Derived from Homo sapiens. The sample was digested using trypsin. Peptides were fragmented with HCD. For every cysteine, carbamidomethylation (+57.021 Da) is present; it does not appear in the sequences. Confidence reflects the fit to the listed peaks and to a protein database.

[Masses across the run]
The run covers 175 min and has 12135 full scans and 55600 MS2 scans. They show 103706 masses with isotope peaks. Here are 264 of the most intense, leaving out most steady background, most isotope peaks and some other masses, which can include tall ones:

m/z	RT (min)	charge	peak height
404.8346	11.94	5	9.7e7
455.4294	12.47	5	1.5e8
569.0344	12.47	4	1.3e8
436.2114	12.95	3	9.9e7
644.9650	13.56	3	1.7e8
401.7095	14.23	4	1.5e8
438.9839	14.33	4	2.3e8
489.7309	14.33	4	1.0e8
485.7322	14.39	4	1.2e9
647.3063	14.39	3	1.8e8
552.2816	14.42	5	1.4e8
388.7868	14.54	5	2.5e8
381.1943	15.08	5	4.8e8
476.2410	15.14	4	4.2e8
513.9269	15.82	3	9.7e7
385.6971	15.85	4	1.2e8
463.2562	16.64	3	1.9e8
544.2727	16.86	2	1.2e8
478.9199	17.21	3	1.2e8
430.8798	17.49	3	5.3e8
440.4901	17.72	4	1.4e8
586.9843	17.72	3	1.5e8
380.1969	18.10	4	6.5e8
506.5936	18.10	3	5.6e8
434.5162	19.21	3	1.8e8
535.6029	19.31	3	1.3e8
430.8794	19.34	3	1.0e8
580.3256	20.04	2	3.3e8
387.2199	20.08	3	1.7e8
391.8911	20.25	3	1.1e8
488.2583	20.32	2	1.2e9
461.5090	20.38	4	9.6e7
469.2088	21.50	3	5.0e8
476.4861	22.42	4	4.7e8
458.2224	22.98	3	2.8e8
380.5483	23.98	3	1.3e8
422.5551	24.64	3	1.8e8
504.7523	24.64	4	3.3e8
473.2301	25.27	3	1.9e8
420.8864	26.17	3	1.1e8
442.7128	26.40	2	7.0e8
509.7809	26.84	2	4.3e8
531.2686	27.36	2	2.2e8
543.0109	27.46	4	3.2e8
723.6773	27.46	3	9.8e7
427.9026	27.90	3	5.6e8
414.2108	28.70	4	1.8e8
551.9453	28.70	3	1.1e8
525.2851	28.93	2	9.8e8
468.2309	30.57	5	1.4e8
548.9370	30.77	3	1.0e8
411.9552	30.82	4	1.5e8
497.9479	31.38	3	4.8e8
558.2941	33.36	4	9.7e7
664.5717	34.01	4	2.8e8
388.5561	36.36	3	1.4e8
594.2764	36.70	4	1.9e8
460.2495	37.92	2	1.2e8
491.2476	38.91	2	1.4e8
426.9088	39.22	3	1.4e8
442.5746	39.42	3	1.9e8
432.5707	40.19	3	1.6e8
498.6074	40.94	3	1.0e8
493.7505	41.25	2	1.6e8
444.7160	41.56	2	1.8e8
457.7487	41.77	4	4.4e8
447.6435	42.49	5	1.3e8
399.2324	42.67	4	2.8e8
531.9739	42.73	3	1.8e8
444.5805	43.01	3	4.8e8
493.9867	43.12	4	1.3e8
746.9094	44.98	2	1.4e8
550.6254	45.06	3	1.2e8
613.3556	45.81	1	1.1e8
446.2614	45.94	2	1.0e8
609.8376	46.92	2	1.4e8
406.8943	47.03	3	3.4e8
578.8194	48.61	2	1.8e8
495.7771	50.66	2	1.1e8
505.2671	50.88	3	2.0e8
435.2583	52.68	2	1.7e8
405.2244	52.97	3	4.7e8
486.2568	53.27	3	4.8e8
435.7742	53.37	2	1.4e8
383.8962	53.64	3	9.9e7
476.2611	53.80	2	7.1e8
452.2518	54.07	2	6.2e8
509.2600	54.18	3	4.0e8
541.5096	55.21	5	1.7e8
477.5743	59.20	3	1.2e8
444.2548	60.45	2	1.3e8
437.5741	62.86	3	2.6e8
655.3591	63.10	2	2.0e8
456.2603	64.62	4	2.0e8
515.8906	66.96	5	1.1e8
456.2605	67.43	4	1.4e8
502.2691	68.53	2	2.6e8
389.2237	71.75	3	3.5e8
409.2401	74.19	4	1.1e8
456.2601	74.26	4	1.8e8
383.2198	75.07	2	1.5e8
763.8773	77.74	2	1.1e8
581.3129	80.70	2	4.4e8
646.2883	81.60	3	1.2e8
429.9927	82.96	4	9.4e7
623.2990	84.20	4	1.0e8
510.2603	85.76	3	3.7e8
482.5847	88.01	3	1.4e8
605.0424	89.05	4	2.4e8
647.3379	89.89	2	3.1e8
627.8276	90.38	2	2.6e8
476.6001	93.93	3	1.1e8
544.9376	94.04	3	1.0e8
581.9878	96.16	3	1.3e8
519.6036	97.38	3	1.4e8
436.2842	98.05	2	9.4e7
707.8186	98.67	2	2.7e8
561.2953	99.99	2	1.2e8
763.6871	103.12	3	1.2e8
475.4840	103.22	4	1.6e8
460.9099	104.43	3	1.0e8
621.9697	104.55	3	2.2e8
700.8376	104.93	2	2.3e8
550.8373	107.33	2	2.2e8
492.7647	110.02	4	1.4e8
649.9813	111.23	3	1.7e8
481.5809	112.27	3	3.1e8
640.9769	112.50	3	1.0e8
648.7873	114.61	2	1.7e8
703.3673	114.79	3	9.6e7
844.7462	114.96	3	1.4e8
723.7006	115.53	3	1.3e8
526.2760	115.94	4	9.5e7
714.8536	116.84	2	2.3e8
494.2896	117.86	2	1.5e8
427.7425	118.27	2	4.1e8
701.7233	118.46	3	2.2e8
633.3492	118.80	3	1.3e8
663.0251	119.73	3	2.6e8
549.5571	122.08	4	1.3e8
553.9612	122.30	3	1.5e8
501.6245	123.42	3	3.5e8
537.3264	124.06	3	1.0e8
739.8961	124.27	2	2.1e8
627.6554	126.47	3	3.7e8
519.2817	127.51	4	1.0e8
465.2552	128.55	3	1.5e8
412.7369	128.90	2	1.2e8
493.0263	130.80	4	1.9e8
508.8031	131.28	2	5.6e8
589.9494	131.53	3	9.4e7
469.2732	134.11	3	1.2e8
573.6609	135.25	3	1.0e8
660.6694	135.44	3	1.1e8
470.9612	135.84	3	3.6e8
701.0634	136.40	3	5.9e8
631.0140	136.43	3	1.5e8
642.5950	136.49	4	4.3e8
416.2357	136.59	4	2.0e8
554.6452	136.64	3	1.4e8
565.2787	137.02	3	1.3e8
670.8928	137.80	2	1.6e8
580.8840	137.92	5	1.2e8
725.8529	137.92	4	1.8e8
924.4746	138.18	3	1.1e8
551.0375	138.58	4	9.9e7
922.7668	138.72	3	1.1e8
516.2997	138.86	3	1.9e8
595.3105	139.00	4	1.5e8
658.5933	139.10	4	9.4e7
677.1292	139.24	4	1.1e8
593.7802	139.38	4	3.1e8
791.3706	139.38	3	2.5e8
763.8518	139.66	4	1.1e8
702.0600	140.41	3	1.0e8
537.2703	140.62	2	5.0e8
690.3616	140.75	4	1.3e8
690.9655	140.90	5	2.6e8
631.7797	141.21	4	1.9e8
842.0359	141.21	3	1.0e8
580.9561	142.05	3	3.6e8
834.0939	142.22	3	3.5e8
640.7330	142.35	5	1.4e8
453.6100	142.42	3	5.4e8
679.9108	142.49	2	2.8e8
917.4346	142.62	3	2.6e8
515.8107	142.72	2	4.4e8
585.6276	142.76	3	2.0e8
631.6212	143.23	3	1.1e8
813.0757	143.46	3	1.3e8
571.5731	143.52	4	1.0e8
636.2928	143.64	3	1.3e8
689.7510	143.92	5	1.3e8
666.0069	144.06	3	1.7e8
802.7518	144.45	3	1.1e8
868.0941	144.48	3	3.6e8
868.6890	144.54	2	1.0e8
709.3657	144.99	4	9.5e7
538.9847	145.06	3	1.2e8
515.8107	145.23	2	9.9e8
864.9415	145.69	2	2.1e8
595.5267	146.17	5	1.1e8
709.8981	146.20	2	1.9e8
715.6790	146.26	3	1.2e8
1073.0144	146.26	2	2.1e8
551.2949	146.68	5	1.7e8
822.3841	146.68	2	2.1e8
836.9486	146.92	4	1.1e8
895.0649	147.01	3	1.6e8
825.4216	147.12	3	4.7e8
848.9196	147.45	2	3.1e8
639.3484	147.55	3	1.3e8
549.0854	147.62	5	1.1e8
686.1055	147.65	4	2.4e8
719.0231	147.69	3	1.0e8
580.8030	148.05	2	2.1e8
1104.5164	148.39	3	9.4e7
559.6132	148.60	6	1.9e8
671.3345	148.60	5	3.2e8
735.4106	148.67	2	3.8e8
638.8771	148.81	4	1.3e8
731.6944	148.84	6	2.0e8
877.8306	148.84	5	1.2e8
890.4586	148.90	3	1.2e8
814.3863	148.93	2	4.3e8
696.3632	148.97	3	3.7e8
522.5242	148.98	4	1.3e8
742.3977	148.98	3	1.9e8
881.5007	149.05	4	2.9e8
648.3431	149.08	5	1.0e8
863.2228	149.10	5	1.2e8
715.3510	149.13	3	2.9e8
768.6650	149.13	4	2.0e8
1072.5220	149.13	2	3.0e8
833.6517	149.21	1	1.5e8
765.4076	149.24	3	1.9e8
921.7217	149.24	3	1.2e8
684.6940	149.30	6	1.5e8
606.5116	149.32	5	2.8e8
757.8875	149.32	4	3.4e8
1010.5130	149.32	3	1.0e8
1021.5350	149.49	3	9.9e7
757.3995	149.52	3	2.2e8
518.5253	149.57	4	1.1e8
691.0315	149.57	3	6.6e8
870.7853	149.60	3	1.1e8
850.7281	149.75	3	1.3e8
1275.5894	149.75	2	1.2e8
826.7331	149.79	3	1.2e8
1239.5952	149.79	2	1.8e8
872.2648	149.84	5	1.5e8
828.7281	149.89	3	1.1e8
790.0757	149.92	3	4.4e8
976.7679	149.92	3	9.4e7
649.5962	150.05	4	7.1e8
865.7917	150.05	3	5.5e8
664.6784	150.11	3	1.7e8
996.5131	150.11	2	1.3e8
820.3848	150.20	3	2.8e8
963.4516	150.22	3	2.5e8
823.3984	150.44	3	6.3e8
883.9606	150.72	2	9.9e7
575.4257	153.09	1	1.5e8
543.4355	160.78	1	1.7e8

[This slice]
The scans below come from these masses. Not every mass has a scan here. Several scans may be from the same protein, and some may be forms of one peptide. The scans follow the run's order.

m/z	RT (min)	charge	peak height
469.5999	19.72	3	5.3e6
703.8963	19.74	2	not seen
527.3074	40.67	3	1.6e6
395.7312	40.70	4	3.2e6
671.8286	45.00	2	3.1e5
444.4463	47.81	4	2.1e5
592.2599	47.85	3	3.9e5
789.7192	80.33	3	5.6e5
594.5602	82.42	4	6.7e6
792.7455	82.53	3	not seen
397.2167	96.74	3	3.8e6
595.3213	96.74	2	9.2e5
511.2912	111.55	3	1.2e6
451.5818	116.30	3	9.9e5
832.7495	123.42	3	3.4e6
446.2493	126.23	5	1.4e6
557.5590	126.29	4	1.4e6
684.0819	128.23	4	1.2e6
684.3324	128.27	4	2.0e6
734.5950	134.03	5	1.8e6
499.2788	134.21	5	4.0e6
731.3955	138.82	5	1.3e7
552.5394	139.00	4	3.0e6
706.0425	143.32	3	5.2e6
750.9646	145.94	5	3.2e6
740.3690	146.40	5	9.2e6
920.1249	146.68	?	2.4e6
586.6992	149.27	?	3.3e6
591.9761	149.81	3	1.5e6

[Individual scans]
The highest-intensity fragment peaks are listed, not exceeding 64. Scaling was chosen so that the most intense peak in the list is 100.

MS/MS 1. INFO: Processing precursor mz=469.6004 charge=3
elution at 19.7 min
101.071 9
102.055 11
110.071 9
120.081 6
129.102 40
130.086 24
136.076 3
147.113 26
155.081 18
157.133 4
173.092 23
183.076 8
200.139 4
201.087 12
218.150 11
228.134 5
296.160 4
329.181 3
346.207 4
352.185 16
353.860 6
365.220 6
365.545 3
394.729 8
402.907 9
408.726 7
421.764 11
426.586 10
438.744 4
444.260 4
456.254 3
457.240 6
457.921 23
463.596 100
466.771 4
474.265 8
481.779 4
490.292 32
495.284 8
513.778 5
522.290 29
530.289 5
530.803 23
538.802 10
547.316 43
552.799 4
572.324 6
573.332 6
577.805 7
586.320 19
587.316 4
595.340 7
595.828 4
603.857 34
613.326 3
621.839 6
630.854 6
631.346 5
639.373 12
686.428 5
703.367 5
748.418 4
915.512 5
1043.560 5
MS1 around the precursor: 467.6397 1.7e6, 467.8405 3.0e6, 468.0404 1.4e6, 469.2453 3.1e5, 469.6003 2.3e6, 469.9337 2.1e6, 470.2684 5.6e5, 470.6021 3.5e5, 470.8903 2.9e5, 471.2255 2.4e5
Annotated peaks: 147.113 = y1, 218.150 = y2, 346.207 = y3, 474.265 = y4, 573.332 = y5, 686.428 = y6, 421.764 = y7++, 490.292 = y8++, 547.316 = y9++, 603.857 = y10++, 402.907 = y10+++, 639.373 = y11++, 426.586 = y11+++, 201.087 = b2, 630.854 = b11++, 129.102 = y1-H2O, 130.086 = y1-NH3, 200.139 = y2-H2O, 329.181 = y3-NH3, 456.254 = y4-H2O, 457.240 = y4-NH3, 481.779 = y8-NH3++, 538.802 = y9-NH3++, 595.340 = y10-NH3++, 183.076 = b2-H2O, 296.160 = b3-H2O, 703.367 = b6-H2O, 352.185 = b6-H2O++, 408.726 = b7-H2O++, 915.512 = b8-H2O, 1043.560 = b9-H2O, 522.290 = b9-H2O++, 586.320 = b10-H2O++, 621.839 = b11-H2O++, 102.055 = a1, 173.092 = a2, 463.596 = parent-H2O+++, 228.134 = internal-LN, 101.071 = imm(Q), 110.071 = imm(H)
Shortlist:
1. EALNHRIVQQAK (confidence 99%)
From: Unconventional myosin-Va (MYO5A, Q9Y4I1)

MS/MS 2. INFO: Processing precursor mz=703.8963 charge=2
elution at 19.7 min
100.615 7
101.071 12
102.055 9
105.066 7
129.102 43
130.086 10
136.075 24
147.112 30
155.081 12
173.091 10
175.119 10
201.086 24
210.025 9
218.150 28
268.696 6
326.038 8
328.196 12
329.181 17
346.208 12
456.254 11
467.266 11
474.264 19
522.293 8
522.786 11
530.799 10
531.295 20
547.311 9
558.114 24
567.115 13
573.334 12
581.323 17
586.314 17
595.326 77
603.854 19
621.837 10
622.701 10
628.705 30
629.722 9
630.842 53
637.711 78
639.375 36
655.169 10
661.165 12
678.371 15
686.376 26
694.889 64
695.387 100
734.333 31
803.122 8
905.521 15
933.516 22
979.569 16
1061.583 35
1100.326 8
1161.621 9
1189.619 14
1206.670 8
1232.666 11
Same neutral mass as scan 1, in a different charge state and at about the same time. The peaks in common include that scan's y1, y2, y3, y4, y5, y9++, y10++ and y11++.
Annotated peaks: 147.112 = y1, 218.150 = y2, 346.208 = y3, 474.264 = y4, 573.334 = y5, 979.569 = y8, 547.311 = y9++, 603.854 = y10++, 639.375 = y11++, 201.086 = b2, 933.516 = b8, 467.266 = b8++, 1061.583 = b9, 531.295 = b9++, 595.326 = b10++, 630.842 = b11++, 129.102 = y1-H2O, 130.086 = y1-NH3, 328.196 = y3-H2O, 329.181 = y3-NH3, 456.254 = y4-H2O, 522.293 = b9-H2O++, 522.786 = b9-NH3++, 586.314 = b10-H2O++, 621.837 = b11-H2O++, 102.055 = a1, 173.091 = a2, 694.889 = parent-H2O++, 695.387 = parent-NH3++, 101.071 = imm(Q)
Shortlist:
1. EALNHRIVQQAK (confidence 99%)
From: Unconventional myosin-Va (MYO5A, Q9Y4I1)

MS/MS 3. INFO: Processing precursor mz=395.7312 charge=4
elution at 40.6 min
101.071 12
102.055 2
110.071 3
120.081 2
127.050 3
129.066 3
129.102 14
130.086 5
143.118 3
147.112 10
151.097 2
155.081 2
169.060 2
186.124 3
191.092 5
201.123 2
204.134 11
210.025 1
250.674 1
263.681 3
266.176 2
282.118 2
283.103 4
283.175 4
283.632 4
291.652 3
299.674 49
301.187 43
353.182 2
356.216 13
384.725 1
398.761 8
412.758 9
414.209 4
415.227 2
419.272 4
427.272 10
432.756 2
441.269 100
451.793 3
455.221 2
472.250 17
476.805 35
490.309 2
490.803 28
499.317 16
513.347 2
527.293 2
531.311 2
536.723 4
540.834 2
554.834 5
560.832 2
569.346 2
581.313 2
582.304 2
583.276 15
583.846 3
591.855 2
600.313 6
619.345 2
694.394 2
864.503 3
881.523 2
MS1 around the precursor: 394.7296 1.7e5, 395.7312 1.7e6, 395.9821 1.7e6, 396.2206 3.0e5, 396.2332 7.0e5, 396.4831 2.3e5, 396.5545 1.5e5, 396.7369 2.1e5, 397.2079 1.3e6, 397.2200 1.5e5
Annotated peaks: 147.112 = y1, 204.134 = y2, 301.187 = y3, 151.097 = y3++, 415.227 = y4, 472.250 = y5, 600.313 = y6, 299.674 = b5++, 356.216 = b6++, 412.758 = b7++, 881.523 = b8, 441.269 = b8++, 490.803 = b9++, 554.834 = b10++, 129.102 = y1-H2O, 130.086 = y1-NH3, 186.124 = y2-H2O, 283.175 = y3-H2O, 455.221 = y5-NH3, 581.313 = b5-NH3, 694.394 = b6-NH3, 864.503 = b8-NH3, 432.756 = b8-NH3++, 155.081 = internal-PG, 101.071 = imm(Q)
Shortlist:
1. LRRGDIIGVQGNPGK (confidence 99%)
From: Lysine--tRNA ligase (KARS1, Q15046)

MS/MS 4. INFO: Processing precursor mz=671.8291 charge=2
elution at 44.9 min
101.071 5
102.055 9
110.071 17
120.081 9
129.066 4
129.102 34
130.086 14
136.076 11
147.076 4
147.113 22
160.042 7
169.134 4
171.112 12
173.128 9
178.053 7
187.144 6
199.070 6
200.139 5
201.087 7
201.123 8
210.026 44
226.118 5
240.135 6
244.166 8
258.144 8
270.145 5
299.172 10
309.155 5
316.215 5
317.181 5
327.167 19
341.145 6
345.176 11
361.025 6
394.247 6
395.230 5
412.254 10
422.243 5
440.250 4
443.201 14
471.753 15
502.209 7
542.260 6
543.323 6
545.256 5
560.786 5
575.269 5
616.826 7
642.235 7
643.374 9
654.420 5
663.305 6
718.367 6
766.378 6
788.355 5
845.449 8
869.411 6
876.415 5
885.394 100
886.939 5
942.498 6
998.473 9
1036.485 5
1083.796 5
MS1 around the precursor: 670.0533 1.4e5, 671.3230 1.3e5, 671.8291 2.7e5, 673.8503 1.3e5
Annotated peaks: 147.113 = y1, 244.166 = y2, 545.256 = y5, 885.394 = y8, 443.201 = y8++, 998.473 = y9, 171.112 = b2, 258.144 = b3, 345.176 = b4, 129.102 = y1-H2O, 130.086 = y1-NH3, 240.135 = b3-H2O, 327.167 = b4-H2O, 440.250 = b5-H2O, 317.181 = a4, 341.145 = internal-PQD, 642.235 = internal-PQDDDA, 101.071 = imm(Q)
Shortlist:
1. IGSSLPQDDDAPK (confidence 99%)
From: Transforming acidic coiled-coil-containing protein 2 (TACC2, O95359)

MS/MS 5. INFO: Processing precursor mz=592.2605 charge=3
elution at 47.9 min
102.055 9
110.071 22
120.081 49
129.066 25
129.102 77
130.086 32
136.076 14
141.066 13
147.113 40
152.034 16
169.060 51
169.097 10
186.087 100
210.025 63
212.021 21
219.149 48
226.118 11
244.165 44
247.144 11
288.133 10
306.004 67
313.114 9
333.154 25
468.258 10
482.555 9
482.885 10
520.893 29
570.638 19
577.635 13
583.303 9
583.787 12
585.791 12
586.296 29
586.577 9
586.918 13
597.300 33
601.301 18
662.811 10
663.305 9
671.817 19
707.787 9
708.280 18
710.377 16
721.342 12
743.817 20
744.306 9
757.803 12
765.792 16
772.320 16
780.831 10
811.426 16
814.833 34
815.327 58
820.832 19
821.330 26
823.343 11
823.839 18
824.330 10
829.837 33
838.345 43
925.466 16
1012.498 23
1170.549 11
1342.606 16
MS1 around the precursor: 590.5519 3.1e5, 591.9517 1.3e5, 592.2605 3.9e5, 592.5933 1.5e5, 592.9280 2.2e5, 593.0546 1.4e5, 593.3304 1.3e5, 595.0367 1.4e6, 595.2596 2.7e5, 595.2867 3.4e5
Annotated peaks: 147.113 = y1, 780.831 = y11++, 520.893 = y11+++, 838.345 = y12++, 757.803 = b11++, 814.833 = b12++, 129.102 = y1-H2O, 130.086 = y1-NH3, 772.320 = y11-NH3++, 829.837 = y12-NH3++, 586.577 = parent-NH3+++, 102.055 = imm(E), 120.081 = imm(F), 815.327 = b12++ 13C
Shortlist:
1. VDDCERCREFFNK (confidence 90%)
From: Rab GTPase-activating protein 1 (RABGAP1, Q9Y3P9)
Looks chimeric with: GQFVGDGTSNTIESHPK, 3+, precursor 591.95. Ions: 186.087 = b2, 244.165 = y2, 333.154 = b3, 710.377 = y6, 811.426 = y7, 925.466 = y8, 1012.498 = y9, 1342.606 = y13

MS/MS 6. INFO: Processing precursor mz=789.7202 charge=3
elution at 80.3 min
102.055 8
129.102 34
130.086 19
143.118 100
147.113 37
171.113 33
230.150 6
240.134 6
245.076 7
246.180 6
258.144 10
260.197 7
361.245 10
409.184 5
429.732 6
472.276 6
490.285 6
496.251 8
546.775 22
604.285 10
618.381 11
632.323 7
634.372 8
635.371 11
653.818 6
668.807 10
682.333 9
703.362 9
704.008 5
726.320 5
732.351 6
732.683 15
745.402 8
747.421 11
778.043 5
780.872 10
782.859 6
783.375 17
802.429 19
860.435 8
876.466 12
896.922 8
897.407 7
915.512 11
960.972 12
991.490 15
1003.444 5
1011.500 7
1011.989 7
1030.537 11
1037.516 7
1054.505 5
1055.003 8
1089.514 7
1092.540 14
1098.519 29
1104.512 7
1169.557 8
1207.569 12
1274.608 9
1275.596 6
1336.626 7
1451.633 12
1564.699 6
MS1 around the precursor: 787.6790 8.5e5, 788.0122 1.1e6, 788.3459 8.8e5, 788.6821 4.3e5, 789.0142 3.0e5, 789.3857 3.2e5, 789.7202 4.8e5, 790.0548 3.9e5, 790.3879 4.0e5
Annotated peaks: 147.113 = y1, 260.197 = y2, 361.245 = y3, 490.285 = y4, 618.381 = y5, 747.421 = y6, 876.466 = y7, 991.490 = y8, 496.251 = y8++, 1092.540 = y9, 546.775 = y9++, 1207.569 = y10, 604.285 = y10++, 1336.626 = y11, 668.807 = y11++, 1451.633 = y12, 726.320 = y12++, 1564.699 = y13, 782.859 = y13++, 896.922 = y15++, 960.972 = y16++, 1011.500 = y17++, 1055.003 = y18++, 1098.519 = y19++, 732.683 = y19+++, 171.113 = b2, 258.144 = b3, 703.362 = b7, 802.429 = b8, 915.512 = b9, 1030.537 = b10, 1274.608 = b12, 1003.444 = b18++, 129.102 = y1-H2O, 130.086 = y1-NH3, 472.276 = y4-H2O, 429.732 = y7-H2O++, 1089.514 = y19-H2O++, 240.134 = b3-H2O, 143.118 = a2, 230.150 = a3, 783.375 = parent-H2O+++, 245.076 = internal-DE, 102.055 = imm(E)
Shortlist:
1. GISSTKEVLDEDTDEEKETLK selected as M+1 (confidence 99%)
From: Rab GTPase-activating protein 1 (RABGAP1, Q9Y3P9)

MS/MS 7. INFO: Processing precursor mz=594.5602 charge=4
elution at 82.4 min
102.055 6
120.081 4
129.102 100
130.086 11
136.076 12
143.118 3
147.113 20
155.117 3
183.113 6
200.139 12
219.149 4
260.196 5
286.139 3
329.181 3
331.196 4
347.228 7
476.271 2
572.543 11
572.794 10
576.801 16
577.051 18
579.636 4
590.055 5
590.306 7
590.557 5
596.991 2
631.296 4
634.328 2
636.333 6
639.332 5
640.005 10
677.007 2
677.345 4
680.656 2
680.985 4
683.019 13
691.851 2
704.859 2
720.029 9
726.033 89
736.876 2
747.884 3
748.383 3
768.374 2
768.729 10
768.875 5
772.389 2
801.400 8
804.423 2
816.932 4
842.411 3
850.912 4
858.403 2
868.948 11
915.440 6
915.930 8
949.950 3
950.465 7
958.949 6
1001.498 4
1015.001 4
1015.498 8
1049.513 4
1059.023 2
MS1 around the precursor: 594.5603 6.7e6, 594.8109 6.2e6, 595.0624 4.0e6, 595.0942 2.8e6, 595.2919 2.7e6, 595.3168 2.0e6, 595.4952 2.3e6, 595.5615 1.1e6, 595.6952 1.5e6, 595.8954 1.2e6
Annotated peaks: 147.113 = y1, 260.196 = y2, 347.228 = y3, 476.271 = y4, 639.332 = y5, 768.374 = y6, 816.932 = y14++, 596.991 = y15+++, 640.005 = y16+++, 683.019 = y17+++, 726.033 = y18+++, 768.729 = y19+++, 576.801 = y19++++, 200.139 = b2, 329.181 = b3, 747.884 = b13++, 804.423 = b14++, 868.948 = b15++, 579.636 = b15+++, 1015.001 = b17++, 677.007 = b17+++, 129.102 = y1-H2O, 130.086 = y1-NH3, 183.113 = b2-NH3, 1049.513 = b18-H2O++, 590.055 = parent-H2O++++, 590.306 = parent-NH3++++, 102.055 = imm(E), 136.076 = imm(Y), 577.051 = y19++++ 13C, 590.557 = parent-NH3++++ 13C, 677.345 = b17+++ 13C, 748.383 = b13++ 13C, 1015.498 = b17++ 13C
Shortlist:
1. AKEEERPQIRGAELEYESLK (confidence 99%)
From: Unconventional myosin-Va (MYO5A, Q9Y4I1)

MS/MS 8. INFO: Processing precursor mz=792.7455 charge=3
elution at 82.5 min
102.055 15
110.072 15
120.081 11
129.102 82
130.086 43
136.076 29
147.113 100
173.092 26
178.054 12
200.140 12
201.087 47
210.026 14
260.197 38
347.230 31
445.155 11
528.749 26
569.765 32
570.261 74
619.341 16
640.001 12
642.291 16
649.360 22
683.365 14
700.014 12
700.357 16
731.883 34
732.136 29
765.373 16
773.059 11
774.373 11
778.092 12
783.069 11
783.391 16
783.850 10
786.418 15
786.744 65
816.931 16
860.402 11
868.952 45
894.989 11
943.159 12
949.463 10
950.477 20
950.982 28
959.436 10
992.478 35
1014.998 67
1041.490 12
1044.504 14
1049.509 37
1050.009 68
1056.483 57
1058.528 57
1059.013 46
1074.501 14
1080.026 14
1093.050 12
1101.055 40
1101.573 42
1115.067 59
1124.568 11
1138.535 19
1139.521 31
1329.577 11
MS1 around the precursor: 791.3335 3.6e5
Annotated peaks: 147.113 = y1, 260.197 = y2, 347.230 = y3, 816.931 = y14++, 894.989 = y15++, 200.140 = b2, 619.341 = b10++, 683.365 = b12++, 868.952 = b15++, 950.477 = b16++, 1014.998 = b17++, 1058.528 = b18++, 1115.067 = b19++, 129.102 = y1-H2O, 130.086 = y1-NH3, 992.478 = y8-H2O, 950.982 = y16-NH3++, 1080.026 = y18-NH3++, 1049.509 = b18-H2O++, 1050.009 = b18-NH3++, 786.418 = parent-H2O+++, 786.744 = parent-NH3+++, 173.092 = internal-AE-CO, 201.087 = internal-AE, 102.055 = imm(E), 136.076 = imm(Y)
Shortlist:
1. AKEEERPQIRGAELEYESLK selected as M+1 (confidence 99%)
From: Unconventional myosin-Va (MYO5A, Q9Y4I1)

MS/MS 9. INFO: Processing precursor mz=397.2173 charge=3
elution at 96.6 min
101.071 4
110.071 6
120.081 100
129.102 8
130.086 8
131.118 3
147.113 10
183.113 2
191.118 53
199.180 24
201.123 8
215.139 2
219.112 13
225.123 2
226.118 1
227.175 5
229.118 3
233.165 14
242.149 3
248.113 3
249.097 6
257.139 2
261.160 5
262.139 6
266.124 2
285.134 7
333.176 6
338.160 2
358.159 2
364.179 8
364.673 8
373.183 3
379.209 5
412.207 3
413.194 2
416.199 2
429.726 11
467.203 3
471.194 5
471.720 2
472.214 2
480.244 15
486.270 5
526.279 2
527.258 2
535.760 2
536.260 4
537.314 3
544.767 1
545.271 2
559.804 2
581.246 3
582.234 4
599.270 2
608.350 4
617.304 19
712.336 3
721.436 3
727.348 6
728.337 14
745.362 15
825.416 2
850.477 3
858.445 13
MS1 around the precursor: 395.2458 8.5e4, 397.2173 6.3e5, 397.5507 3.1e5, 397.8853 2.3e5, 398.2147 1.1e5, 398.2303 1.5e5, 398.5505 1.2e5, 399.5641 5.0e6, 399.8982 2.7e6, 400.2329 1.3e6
Annotated peaks: 147.113 = y1, 262.139 = y2, 333.176 = y3, 480.244 = y4, 617.304 = y5, 745.362 = y6, 373.183 = y6++, 858.445 = y7, 429.726 = y7++, 486.270 = y8++, 559.804 = y9++, 219.112 = b2, 129.102 = y1-H2O, 130.086 = y1-NH3, 727.348 = y6-H2O, 728.337 = y6-NH3, 364.179 = y6-H2O++, 364.673 = y6-NH3++, 191.118 = a2, 199.180 = internal-II-CO, 227.175 = internal-II, 233.165 = internal-FI-CO, 242.149 = internal-IQ, 257.139 = internal-HF-CO, 261.160 = internal-FI, 266.124 = internal-QH, 285.134 = internal-HF, 379.209 = internal-IQH, 413.194 = internal-QHF, 471.194 = internal-HFAD, 526.279 = internal-IQHF, 101.071 = imm(Q), 110.071 = imm(H), 120.081 = imm(F)
Shortlist:
1. AFIIQHFADK (confidence 99%)
From: Unconventional myosin-Va (MYO5A, Q9Y4I1)

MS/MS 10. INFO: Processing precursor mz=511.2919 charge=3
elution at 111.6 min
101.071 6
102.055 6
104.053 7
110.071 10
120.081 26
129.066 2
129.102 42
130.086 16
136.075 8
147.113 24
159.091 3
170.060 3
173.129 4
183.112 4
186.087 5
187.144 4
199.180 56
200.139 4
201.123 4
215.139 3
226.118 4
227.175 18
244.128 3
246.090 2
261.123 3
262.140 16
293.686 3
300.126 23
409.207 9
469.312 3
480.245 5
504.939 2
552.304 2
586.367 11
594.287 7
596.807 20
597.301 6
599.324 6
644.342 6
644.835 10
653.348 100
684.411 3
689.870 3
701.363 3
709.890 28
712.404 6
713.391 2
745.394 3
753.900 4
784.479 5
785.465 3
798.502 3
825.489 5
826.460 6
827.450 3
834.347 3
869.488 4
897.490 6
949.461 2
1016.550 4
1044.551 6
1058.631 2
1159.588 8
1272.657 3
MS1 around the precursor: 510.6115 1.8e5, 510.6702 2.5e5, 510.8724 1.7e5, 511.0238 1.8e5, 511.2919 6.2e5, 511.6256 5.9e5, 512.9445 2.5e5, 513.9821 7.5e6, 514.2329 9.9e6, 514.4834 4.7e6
Annotated peaks: 147.113 = y1, 262.140 = y2, 409.207 = y3, 480.245 = y4, 594.287 = y5, 596.807 = y11++, 653.348 = y12++, 709.890 = y13++, 227.175 = b2, 825.489 = b8, 129.102 = y1-H2O, 130.086 = y1-NH3, 244.128 = y2-H2O, 644.342 = y12-H2O++, 644.835 = y12-NH3++, 199.180 = a2, 101.071 = internal-GA-CO, 129.066 = internal-GA, 173.129 = internal-LS-CO, 183.112 = internal-LS-H2O, 186.087 = internal-AN, 201.123 = internal-LS, 120.081 = imm(F)
Shortlist:
1. LLLSRGANINAFDK (confidence 99%)
From: Serine/threonine-protein phosphatase 6 regulatory ankyrin repeat subunit A (ANKRD28, O15084)

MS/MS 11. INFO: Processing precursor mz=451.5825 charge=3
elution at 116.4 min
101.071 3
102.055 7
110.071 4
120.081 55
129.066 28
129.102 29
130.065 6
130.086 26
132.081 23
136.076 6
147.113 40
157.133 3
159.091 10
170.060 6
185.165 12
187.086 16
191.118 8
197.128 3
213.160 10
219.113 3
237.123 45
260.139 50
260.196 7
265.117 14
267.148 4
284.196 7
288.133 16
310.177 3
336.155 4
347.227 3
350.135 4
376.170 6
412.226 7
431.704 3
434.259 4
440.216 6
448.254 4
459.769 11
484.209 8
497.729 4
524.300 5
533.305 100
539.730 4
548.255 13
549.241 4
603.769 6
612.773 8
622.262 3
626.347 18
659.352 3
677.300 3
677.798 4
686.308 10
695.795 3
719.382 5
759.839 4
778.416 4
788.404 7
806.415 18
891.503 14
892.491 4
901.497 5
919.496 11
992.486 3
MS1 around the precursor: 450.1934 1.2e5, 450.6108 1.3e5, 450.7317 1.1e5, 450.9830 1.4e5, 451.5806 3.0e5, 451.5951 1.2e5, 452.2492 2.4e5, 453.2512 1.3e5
Annotated peaks: 147.113 = y1, 260.196 = y2, 347.227 = y3, 434.259 = y4, 459.769 = y8++, 533.305 = y9++, 626.347 = y10++, 288.133 = b2, 549.241 = b4, 129.102 = y1-H2O, 130.086 = y1-NH3, 901.497 = y8-NH3, 524.300 = y9-H2O++, 260.139 = a2, 120.081 = imm(F), 159.091 = imm(W)
Shortlist:
1. TWFNRTLSSIK (confidence 99%)
From: Rab GTPase-activating protein 1 (RABGAP1, Q9Y3P9)

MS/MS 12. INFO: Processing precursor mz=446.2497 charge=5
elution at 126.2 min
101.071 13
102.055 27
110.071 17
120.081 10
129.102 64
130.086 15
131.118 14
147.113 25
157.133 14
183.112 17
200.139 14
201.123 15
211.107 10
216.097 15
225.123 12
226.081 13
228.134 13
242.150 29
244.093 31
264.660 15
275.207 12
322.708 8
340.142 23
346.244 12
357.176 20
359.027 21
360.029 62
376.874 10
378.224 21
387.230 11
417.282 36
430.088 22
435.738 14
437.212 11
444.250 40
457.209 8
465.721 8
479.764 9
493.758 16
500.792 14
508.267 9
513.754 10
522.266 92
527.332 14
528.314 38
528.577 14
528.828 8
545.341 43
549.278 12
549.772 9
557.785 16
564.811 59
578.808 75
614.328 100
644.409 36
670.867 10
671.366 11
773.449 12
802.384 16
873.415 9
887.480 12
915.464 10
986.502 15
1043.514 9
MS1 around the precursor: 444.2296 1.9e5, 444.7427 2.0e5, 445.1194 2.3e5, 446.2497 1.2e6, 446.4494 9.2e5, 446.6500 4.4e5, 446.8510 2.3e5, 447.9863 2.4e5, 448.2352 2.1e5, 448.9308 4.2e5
Annotated peaks: 147.113 = y1, 275.207 = y2, 346.244 = y3, 417.282 = y4, 545.341 = y5, 644.409 = y6, 322.708 = y6++, 773.449 = y7, 387.230 = y7++, 444.250 = y8++, 500.792 = y9++, 242.150 = b2, 357.176 = b3, 873.415 = b7, 437.212 = b7++, 986.502 = b8, 493.758 = b8++, 1043.514 = b9, 522.266 = b9++, 578.808 = b10++, 614.328 = b11++, 670.867 = b12++, 129.102 = y1-H2O, 130.086 = y1-NH3, 528.314 = y5-NH3, 264.660 = y5-NH3++, 378.224 = y7-H2O++, 435.738 = y8-NH3++, 225.123 = b2-NH3, 513.754 = b9-NH3++, 200.139 = internal-AK, 216.097 = internal-QD-CO, 228.134 = internal-LN, 244.093 = internal-QD, 101.071 = imm(Q), 102.055 = imm(E), 110.071 = imm(H), 671.366 = b12++ 13C
Shortlist:
1. IQDLEHHLGLALNEVQAAKK (confidence 99%)
From: Rab GTPase-activating protein 1 (RABGAP1, Q9Y3P9)

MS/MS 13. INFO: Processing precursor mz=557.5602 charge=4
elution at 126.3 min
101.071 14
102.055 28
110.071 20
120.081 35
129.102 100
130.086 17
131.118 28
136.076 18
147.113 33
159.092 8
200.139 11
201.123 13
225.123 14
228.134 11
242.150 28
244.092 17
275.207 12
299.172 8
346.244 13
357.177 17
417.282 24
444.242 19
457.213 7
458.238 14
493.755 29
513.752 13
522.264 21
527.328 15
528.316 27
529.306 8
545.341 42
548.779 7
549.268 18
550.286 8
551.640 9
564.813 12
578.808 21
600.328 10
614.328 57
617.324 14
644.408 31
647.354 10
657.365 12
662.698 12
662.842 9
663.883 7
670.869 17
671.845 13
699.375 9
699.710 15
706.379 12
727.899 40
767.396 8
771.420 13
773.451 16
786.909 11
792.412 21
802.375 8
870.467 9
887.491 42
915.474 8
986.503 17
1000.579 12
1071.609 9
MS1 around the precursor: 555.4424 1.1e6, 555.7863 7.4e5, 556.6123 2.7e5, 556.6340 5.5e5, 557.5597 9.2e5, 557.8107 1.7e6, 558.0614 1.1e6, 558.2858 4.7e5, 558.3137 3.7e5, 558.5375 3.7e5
The same neutral mass as scan 12, at another charge and at about the same time. The peaks in common include that scan's b12++, y1, y2, y3, y4, y5, y6 and y7.
Annotated peaks: 147.113 = y1, 275.207 = y2, 346.244 = y3, 417.282 = y4, 545.341 = y5, 644.408 = y6, 773.451 = y7, 887.491 = y8, 1000.579 = y9, 1071.609 = y10, 662.698 = y18+++, 242.150 = b2, 357.177 = b3, 986.503 = b8, 493.755 = b8++, 522.264 = b9++, 578.808 = b10++, 614.328 = b11++, 670.869 = b12++, 727.899 = b13++, 792.412 = b14++, 129.102 = y1-H2O, 130.086 = y1-NH3, 528.316 = y5-NH3, 870.467 = y8-NH3, 225.123 = b2-NH3, 513.752 = b9-NH3++, 200.139 = internal-AK, 228.134 = internal-LN, 244.092 = internal-QD, 299.172 = internal-ALN, 101.071 = imm(Q), 102.055 = imm(E), 110.071 = imm(H)
Shortlist:
1. IQDLEHHLGLALNEVQAAKK (confidence 99%)
From: Rab GTPase-activating protein 1 (RABGAP1, Q9Y3P9)

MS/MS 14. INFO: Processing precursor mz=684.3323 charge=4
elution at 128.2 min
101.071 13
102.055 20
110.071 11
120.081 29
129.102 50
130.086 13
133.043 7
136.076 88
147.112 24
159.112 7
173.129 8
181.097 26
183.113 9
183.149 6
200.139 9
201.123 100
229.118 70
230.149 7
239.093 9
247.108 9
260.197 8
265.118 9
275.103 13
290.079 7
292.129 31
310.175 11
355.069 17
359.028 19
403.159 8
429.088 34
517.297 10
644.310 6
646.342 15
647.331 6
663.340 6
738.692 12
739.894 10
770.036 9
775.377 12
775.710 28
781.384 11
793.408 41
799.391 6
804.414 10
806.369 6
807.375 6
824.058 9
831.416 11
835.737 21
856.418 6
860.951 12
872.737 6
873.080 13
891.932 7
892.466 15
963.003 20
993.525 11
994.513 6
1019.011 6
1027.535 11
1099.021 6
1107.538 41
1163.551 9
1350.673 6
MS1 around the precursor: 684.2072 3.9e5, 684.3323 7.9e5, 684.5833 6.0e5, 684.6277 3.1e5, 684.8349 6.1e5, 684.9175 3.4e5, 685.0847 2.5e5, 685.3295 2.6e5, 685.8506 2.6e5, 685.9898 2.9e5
Annotated peaks: 147.112 = y1, 260.197 = y2, 517.297 = y4, 646.342 = y5, 793.408 = y6, 892.466 = y7, 993.525 = y8, 1350.673 = y11, 739.894 = y12++, 804.414 = y13++, 860.951 = y14++, 963.003 = y16++, 1027.535 = y17++, 1107.538 = y18++, 738.692 = y18+++, 781.384 = y19+++, 835.737 = y20+++, 229.118 = b2, 129.102 = y1-H2O, 130.086 = y1-NH3, 1019.011 = y17-NH3++, 1099.021 = y18-NH3++, 201.123 = a2, 290.079 = internal-CE, 292.129 = internal-YQ, 101.071 = imm(Q), 102.055 = imm(E), 120.081 = imm(F), 133.043 = imm(C(cam)), 136.076 = imm(Y)
Shortlist:
1. VEYQCEGFLEKNKDTVFEEQIK selected as M+1 (confidence 99%)
From: Unconventional myosin-Va (MYO5A, Q9Y4I1)

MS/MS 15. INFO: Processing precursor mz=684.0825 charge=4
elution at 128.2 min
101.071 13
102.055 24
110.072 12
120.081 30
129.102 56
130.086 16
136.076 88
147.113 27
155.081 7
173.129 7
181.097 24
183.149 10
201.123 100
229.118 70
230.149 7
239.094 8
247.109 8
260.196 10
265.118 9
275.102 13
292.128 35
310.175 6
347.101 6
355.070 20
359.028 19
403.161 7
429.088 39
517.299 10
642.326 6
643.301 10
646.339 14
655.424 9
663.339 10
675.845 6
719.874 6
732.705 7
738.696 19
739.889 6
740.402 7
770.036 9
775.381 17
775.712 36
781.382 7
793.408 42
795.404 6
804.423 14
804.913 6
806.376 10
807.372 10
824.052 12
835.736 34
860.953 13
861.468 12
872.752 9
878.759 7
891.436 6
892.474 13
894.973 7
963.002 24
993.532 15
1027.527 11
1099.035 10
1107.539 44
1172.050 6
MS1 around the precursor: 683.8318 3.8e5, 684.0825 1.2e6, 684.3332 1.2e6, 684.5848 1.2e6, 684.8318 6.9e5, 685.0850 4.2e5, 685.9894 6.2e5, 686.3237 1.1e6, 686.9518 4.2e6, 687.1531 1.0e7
Annotated peaks: 147.113 = y1, 260.196 = y2, 517.299 = y4, 646.339 = y5, 793.408 = y6, 892.474 = y7, 993.532 = y8, 675.845 = y11++, 739.889 = y12++, 804.423 = y13++, 860.953 = y14++, 963.002 = y16++, 1027.527 = y17++, 1107.539 = y18++, 738.696 = y18+++, 781.382 = y19+++, 835.736 = y20+++, 878.759 = y21+++, 229.118 = b2, 129.102 = y1-H2O, 130.086 = y1-NH3, 795.404 = y13-H2O++, 1099.035 = y18-NH3++, 201.123 = a2, 292.128 = internal-YQ, 347.101 = internal-CEG, 101.071 = imm(Q), 102.055 = imm(E), 120.081 = imm(F), 136.076 = imm(Y)
Shortlist:
1. VEYQCEGFLEKNKDTVFEEQIK (confidence 99%)
From: Unconventional myosin-Va (MYO5A, Q9Y4I1)

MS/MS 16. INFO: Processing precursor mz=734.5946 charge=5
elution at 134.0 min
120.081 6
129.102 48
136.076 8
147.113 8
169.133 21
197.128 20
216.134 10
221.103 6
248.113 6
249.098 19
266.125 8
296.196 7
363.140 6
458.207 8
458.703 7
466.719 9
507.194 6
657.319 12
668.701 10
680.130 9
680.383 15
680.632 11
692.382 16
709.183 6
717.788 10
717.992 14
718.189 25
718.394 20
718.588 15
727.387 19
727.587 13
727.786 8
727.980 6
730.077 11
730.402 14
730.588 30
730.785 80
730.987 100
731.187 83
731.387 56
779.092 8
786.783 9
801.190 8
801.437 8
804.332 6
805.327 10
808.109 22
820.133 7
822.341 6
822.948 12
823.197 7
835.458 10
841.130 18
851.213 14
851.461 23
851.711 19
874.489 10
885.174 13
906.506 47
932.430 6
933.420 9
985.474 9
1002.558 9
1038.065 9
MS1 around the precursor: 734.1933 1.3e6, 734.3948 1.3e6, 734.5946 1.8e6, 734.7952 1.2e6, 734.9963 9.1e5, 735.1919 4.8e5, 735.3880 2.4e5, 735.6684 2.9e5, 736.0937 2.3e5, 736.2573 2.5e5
Annotated peaks: 147.113 = y1, 1002.558 = y21++, 668.701 = y21+++, 1038.065 = y22++, 692.382 = y22+++, 730.077 = y23+++, 779.092 = y24+++, 808.109 = y25+++, 841.130 = y26+++, 906.506 = y28+++, 266.125 = b2, 822.341 = b8, 129.102 = y1-H2O, 822.948 = y17-NH3++, 248.113 = b2-H2O, 249.098 = b2-NH3, 363.140 = b3-NH3, 507.194 = b5-NH3, 804.332 = b8-H2O, 805.327 = b8-NH3, 932.430 = b9-H2O, 933.420 = b9-NH3, 466.719 = b9-H2O++, 730.588 = parent-H2O^5, 730.785 = parent-NH3^5, 296.196 = internal-PVV, 120.081 = imm(F), 730.987 = parent-NH3^5 13C, 731.187 = parent-NH3^5 13C2, 731.387 = parent-NH3^5 13C3
Shortlist:
1. QHNSGPNSKPVVSFIAGLTAPP[Oxidation]GRRMGHAGAIIAGGK selected as M+2 (confidence 70%)
2. QHNSGPNSKPVVSFIAGLTAPPGRRM[Oxidation]GHAGAIIAGGK selected as M+2 (confidence 15%)
From: Succinate--CoA ligase [ADP/GDP-forming] subunit alpha, mitochondrial (SUCLG1, P53597)

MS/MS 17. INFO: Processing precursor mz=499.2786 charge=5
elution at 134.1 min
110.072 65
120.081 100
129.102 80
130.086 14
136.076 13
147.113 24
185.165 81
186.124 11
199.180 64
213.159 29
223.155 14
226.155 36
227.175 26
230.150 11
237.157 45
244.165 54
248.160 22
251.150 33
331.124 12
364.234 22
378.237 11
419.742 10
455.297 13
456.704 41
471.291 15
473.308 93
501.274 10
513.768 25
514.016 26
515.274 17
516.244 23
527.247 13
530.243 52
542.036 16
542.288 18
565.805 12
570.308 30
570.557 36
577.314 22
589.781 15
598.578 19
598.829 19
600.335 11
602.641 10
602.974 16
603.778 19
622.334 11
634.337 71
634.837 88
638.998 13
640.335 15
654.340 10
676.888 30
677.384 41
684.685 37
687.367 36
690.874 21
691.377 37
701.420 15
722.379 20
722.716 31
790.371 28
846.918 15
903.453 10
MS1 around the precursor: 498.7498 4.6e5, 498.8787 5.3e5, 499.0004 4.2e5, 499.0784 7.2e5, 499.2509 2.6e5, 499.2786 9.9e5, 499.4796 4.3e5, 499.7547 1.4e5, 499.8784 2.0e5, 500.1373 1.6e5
Annotated peaks: 147.113 = y1, 248.160 = y2, 473.308 = y4, 237.157 = y4++, 701.420 = y6, 419.742 = y7++, 501.274 = y8++, 622.334 = y10++, 515.274 = y13+++, 638.998 = y16+++, 684.685 = y17+++, 722.379 = y18+++, 213.159 = b2, 129.102 = y1-H2O, 130.086 = y1-NH3, 230.150 = y2-H2O, 455.297 = y4-H2O, 185.165 = a2, 364.234 = internal-LLH, 110.072 = imm(H), 136.076 = imm(Y), 722.716 = y18+++ 13C
Shortlist:
1. VLLLHLEEGKDLEYHLDPKTK selected as M+2 (confidence 99%)
From: Unconventional myosin-Va (MYO5A, Q9Y4I1)

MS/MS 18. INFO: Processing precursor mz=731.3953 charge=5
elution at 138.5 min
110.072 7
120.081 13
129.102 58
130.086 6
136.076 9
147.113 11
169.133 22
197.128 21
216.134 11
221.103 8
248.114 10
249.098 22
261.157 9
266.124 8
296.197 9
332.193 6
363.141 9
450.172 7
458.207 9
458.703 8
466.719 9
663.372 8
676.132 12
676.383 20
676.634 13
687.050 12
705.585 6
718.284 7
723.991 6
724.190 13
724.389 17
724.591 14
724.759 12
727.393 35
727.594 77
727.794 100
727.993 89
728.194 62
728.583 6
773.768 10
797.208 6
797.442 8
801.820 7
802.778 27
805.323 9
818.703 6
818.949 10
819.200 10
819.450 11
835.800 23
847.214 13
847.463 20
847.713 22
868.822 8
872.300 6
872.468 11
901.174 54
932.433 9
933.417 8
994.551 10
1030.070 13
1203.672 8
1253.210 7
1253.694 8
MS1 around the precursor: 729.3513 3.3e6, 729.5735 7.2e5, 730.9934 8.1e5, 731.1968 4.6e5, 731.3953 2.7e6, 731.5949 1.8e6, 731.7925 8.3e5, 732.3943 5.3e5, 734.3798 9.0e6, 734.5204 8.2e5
Annotated peaks: 147.113 = y1, 261.157 = y3, 332.193 = y4, 994.551 = y21++, 663.372 = y21+++, 1030.070 = y22++, 687.050 = y22+++, 773.768 = y24+++, 1203.672 = y25++, 802.778 = y25+++, 835.800 = y26+++, 868.822 = y27+++, 901.174 = y28+++, 266.124 = b2, 129.102 = y1-H2O, 130.086 = y1-NH3, 248.114 = b2-H2O, 249.098 = b2-NH3, 363.141 = b3-NH3, 450.172 = b4-NH3, 718.284 = b7-NH3, 805.323 = b8-NH3, 932.433 = b9-H2O, 933.417 = b9-NH3, 466.719 = b9-H2O++, 727.393 = parent-H2O^5, 727.594 = parent-NH3^5, 169.133 = internal-PV-CO, 197.128 = internal-PV, 216.134 = internal-SK, 296.197 = internal-PVV, 110.072 = imm(H), 120.081 = imm(F), 727.794 = parent-NH3^5 13C, 727.993 = parent-NH3^5 13C2, 728.194 = parent-NH3^5 13C3
Shortlist:
1. QHNSGPNSKPVVSFIAGLTAPPGRRMGHAGAIIAGGK selected as M+2 (confidence 90%)
From: Succinate--CoA ligase [ADP/GDP-forming] subunit alpha, mitochondrial (SUCLG1, P53597)

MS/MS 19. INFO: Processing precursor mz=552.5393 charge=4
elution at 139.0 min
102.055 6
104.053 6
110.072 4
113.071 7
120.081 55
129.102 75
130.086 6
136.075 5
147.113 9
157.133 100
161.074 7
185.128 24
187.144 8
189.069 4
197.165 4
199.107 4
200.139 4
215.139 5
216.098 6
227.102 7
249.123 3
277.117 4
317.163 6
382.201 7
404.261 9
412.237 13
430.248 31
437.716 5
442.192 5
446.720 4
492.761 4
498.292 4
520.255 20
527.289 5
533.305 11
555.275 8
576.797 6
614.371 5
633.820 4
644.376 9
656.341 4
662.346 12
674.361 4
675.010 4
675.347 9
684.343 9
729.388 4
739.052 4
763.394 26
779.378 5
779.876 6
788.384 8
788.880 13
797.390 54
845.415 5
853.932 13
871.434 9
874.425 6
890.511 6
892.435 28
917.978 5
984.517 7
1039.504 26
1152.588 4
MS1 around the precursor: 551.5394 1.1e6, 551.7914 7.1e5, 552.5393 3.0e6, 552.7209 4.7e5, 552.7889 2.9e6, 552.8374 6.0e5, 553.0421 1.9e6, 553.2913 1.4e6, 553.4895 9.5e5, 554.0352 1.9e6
Annotated peaks: 147.113 = y1, 404.261 = y3, 533.305 = y4, 662.346 = y5, 763.394 = y6, 382.201 = y6++, 892.435 = y7, 446.720 = y7++, 1039.504 = y8, 520.255 = y8++, 1152.588 = y9, 576.797 = y9++, 633.820 = y10++, 684.343 = y11++, 797.390 = y13++, 853.932 = y14++, 917.978 = y15++, 675.010 = y17+++, 185.128 = b2, 614.371 = b6, 129.102 = y1-H2O, 130.086 = y1-NH3, 874.425 = y7-H2O, 437.716 = y7-H2O++, 788.384 = y13-H2O++, 788.880 = y13-NH3++, 845.415 = y14-NH3++, 157.133 = a2, 161.074 = internal-GM-CO, 189.069 = internal-GM, 199.107 = internal-PE-CO, 216.098 = internal-TN, 227.102 = internal-PE, 249.123 = internal-FE-CO, 277.117 = internal-FE, 317.163 = internal-GMK, 430.248 = internal-LGMK, 442.192 = internal-PETN, 555.275 = internal-PETNL, 102.055 = imm(E), 104.053 = imm(M), 120.081 = imm(F), 675.347 = y17+++ 13C
Shortlist:
1. ALGMKLPETNLFETEETRK (confidence 99%)
From: Lysine--tRNA ligase (KARS1, Q15046)

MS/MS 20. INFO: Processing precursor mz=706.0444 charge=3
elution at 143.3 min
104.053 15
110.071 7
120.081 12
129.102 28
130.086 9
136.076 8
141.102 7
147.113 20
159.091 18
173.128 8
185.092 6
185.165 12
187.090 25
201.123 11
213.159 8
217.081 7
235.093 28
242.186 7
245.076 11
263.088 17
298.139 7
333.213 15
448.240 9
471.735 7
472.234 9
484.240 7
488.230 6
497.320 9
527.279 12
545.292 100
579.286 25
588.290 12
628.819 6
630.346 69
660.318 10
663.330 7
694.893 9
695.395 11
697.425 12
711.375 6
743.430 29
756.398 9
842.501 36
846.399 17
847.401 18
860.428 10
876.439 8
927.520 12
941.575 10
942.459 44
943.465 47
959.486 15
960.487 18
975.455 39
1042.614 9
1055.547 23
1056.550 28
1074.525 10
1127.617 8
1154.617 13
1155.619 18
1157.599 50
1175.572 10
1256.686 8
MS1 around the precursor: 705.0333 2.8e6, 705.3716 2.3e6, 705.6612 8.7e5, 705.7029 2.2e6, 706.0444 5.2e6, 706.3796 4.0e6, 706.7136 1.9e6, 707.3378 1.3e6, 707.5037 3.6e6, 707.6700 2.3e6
Annotated peaks: 147.113 = y1, 630.346 = y6, 743.430 = y7, 842.501 = y8, 941.575 = y9, 1042.614 = y10, 860.428 = b8, 975.455 = b9, 488.230 = b9++, 1074.525 = b10, 1175.572 = b11, 588.290 = b11++, 129.102 = y1-H2O, 130.086 = y1-NH3, 711.375 = b7-H2O, 579.286 = b11-H2O++, 628.819 = b12-H2O++, 484.240 = internal-PSGLE, 104.053 = imm(M)
Shortlist:
1. EALRASTMDVTVVLPSGLEK (confidence 90%)
From: Protein cordon-bleu (COBL, O75128)

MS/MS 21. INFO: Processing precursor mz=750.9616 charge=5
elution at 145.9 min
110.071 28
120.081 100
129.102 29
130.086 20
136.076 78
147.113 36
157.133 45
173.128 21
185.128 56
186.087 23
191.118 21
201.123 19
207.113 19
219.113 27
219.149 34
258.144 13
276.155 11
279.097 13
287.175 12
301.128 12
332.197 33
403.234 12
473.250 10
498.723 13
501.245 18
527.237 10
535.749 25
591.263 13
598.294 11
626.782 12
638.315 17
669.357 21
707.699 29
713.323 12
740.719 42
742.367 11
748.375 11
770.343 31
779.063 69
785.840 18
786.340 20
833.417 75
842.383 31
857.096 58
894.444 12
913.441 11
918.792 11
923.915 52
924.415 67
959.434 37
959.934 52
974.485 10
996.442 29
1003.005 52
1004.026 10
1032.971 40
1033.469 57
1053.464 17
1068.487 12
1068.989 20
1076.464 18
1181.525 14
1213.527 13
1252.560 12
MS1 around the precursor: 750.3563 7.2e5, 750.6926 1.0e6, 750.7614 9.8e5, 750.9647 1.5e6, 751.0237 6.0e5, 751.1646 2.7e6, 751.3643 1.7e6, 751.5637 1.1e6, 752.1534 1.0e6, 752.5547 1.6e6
Annotated peaks: 147.113 = y1, 276.155 = y2, 473.250 = y11+++, 1004.026 = y16++, 201.123 = b2, 501.245 = b4, 598.294 = b5, 713.323 = b6, 770.343 = b7, 996.442 = b9, 498.723 = b9++, 1053.464 = b10, 527.237 = b10++, 1181.525 = b11, 591.263 = b11++, 1252.560 = b12, 626.782 = b12++, 129.102 = y1-H2O, 130.086 = y1-NH3, 258.144 = y2-H2O, 173.128 = a2, 110.071 = imm(H), 120.081 = imm(F), 136.076 = imm(Y)
Shortlist:
1. VTYHPDGPEGQAYDVDFTPPFR[Deamidated]RINMVEELEK (confidence 30%)
2. VTYHPDGPEGQAYDVDFTPPFRRIN[Deamidated]MVEELEK (confidence 25%)
3. VTYHPDGPEGQAYDVDFTPPFRRINMVEELEK selected as M+1 (confidence 10%)
4. VTYHPDGPEGQAYDVDFTPPFRR[Deamidated]INMVEELEK (confidence 10%)
From: Lysine--tRNA ligase (KARS1, Q15046), if the peptide is right

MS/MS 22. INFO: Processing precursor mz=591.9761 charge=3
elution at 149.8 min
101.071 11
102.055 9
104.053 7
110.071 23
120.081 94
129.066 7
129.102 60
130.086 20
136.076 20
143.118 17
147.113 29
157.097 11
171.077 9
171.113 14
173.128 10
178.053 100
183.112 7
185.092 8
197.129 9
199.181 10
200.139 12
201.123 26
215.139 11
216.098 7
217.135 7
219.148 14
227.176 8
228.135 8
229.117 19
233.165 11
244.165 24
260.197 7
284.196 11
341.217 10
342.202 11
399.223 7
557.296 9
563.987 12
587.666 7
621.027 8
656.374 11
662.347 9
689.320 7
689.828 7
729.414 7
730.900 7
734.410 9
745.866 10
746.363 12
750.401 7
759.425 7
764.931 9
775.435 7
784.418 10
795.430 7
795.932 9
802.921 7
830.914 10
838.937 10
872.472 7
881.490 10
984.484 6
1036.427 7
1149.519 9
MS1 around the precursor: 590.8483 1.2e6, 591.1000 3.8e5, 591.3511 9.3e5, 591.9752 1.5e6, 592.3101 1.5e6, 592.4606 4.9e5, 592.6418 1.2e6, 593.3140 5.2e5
Annotated peaks: 147.113 = y1, 244.165 = y2, 1036.427 = y8, 1149.519 = y9, 689.320 = y11++, 745.866 = y12++, 830.914 = y14++, 171.113 = b2, 284.196 = b3, 129.102 = y1-H2O, 130.086 = y1-NH3, 143.118 = a2, 102.055 = imm(E), 104.053 = imm(M), 689.828 = y11++ 13C, 746.363 = y12++ 13C
Shortlist:
1. LGILDLLDEECKMPK (confidence 99%)
From: Unconventional myosin-Va (MYO5A, Q9Y4I1)

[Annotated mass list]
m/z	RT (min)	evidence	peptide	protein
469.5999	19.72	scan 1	EALNHRIVQQAK	MYO5A
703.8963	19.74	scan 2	EALNHRIVQQAK	MYO5A
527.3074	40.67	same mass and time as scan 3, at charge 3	LRRGDIIGVQGNPGK	KARS1
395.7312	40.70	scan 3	LRRGDIIGVQGNPGK	KARS1
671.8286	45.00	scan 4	IGSSLPQDDDAPK	TACC2
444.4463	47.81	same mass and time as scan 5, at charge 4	VDDCERCREFFNK	RABGAP1
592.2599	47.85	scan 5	VDDCERCREFFNK	RABGAP1
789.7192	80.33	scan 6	GISSTKEVLDEDTDEEKETLK selected as M+1	RABGAP1
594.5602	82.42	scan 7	AKEEERPQIRGAELEYESLK	MYO5A
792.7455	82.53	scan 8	AKEEERPQIRGAELEYESLK selected as M+1	MYO5A
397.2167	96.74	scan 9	AFIIQHFADK	MYO5A
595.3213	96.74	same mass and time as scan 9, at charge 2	AFIIQHFADK	MYO5A
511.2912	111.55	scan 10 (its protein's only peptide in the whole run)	LLLSRGANINAFDK	ANKRD28 (rests on one peptide)
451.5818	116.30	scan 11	TWFNRTLSSIK	RABGAP1
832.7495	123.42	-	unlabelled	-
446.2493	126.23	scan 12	IQDLEHHLGLALNEVQAAKK	RABGAP1
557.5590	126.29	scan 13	IQDLEHHLGLALNEVQAAKK	RABGAP1
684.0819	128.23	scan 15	VEYQCEGFLEKNKDTVFEEQIK	MYO5A
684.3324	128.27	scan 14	VEYQCEGFLEKNKDTVFEEQIK selected as M+1	MYO5A
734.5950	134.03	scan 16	QHNSGPNSKPVVSFIAGLTAPP[Oxidation]GRRMGHAGAIIAGGK selected as M+2 (site uncertain)	SUCLG1
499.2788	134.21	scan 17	VLLLHLEEGKDLEYHLDPKTK selected as M+2	MYO5A
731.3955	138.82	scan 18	QHNSGPNSKPVVSFIAGLTAPPGRRMGHAGAIIAGGK selected as M+2	SUCLG1
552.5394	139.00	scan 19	ALGMKLPETNLFETEETRK	KARS1
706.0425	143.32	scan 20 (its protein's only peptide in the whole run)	EALRASTMDVTVVLPSGLEK	COBL (rests on one peptide)
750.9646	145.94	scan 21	VTYHPDGPEGQAYDVDFTPPFR[Deamidated]RINMVEELEK (only a guess)	KARS1, if the peptide is right
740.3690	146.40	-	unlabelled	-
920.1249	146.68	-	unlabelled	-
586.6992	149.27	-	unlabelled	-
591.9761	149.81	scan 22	LGILDLLDEECKMPK	MYO5A

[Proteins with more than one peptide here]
- Scans 1, 2, 7, 8, 9, 14, 15, 17 and 22: 6 peptides of Unconventional myosin-Va (MYO5A, Q9Y4I1). These scans cover residues 37-57, 503-517, 547-578, 1039-1050 and 1188-1207 of its 1855 residues.
- Scans 3 and 19: 2 peptides of Lysine--tRNA ligase (KARS1, Q15046). These scans cover residues 176-190 and 403-421 of its 597 residues. Scan 21 may belong here too.
- Scans 5, 6, 11, 12 and 13: 4 peptides of Rab GTPase-activating protein 1 (RABGAP1, Q9Y3P9). These scans cover residues 966-978, 984-1004 and 1028-1058 of its 1069 residues.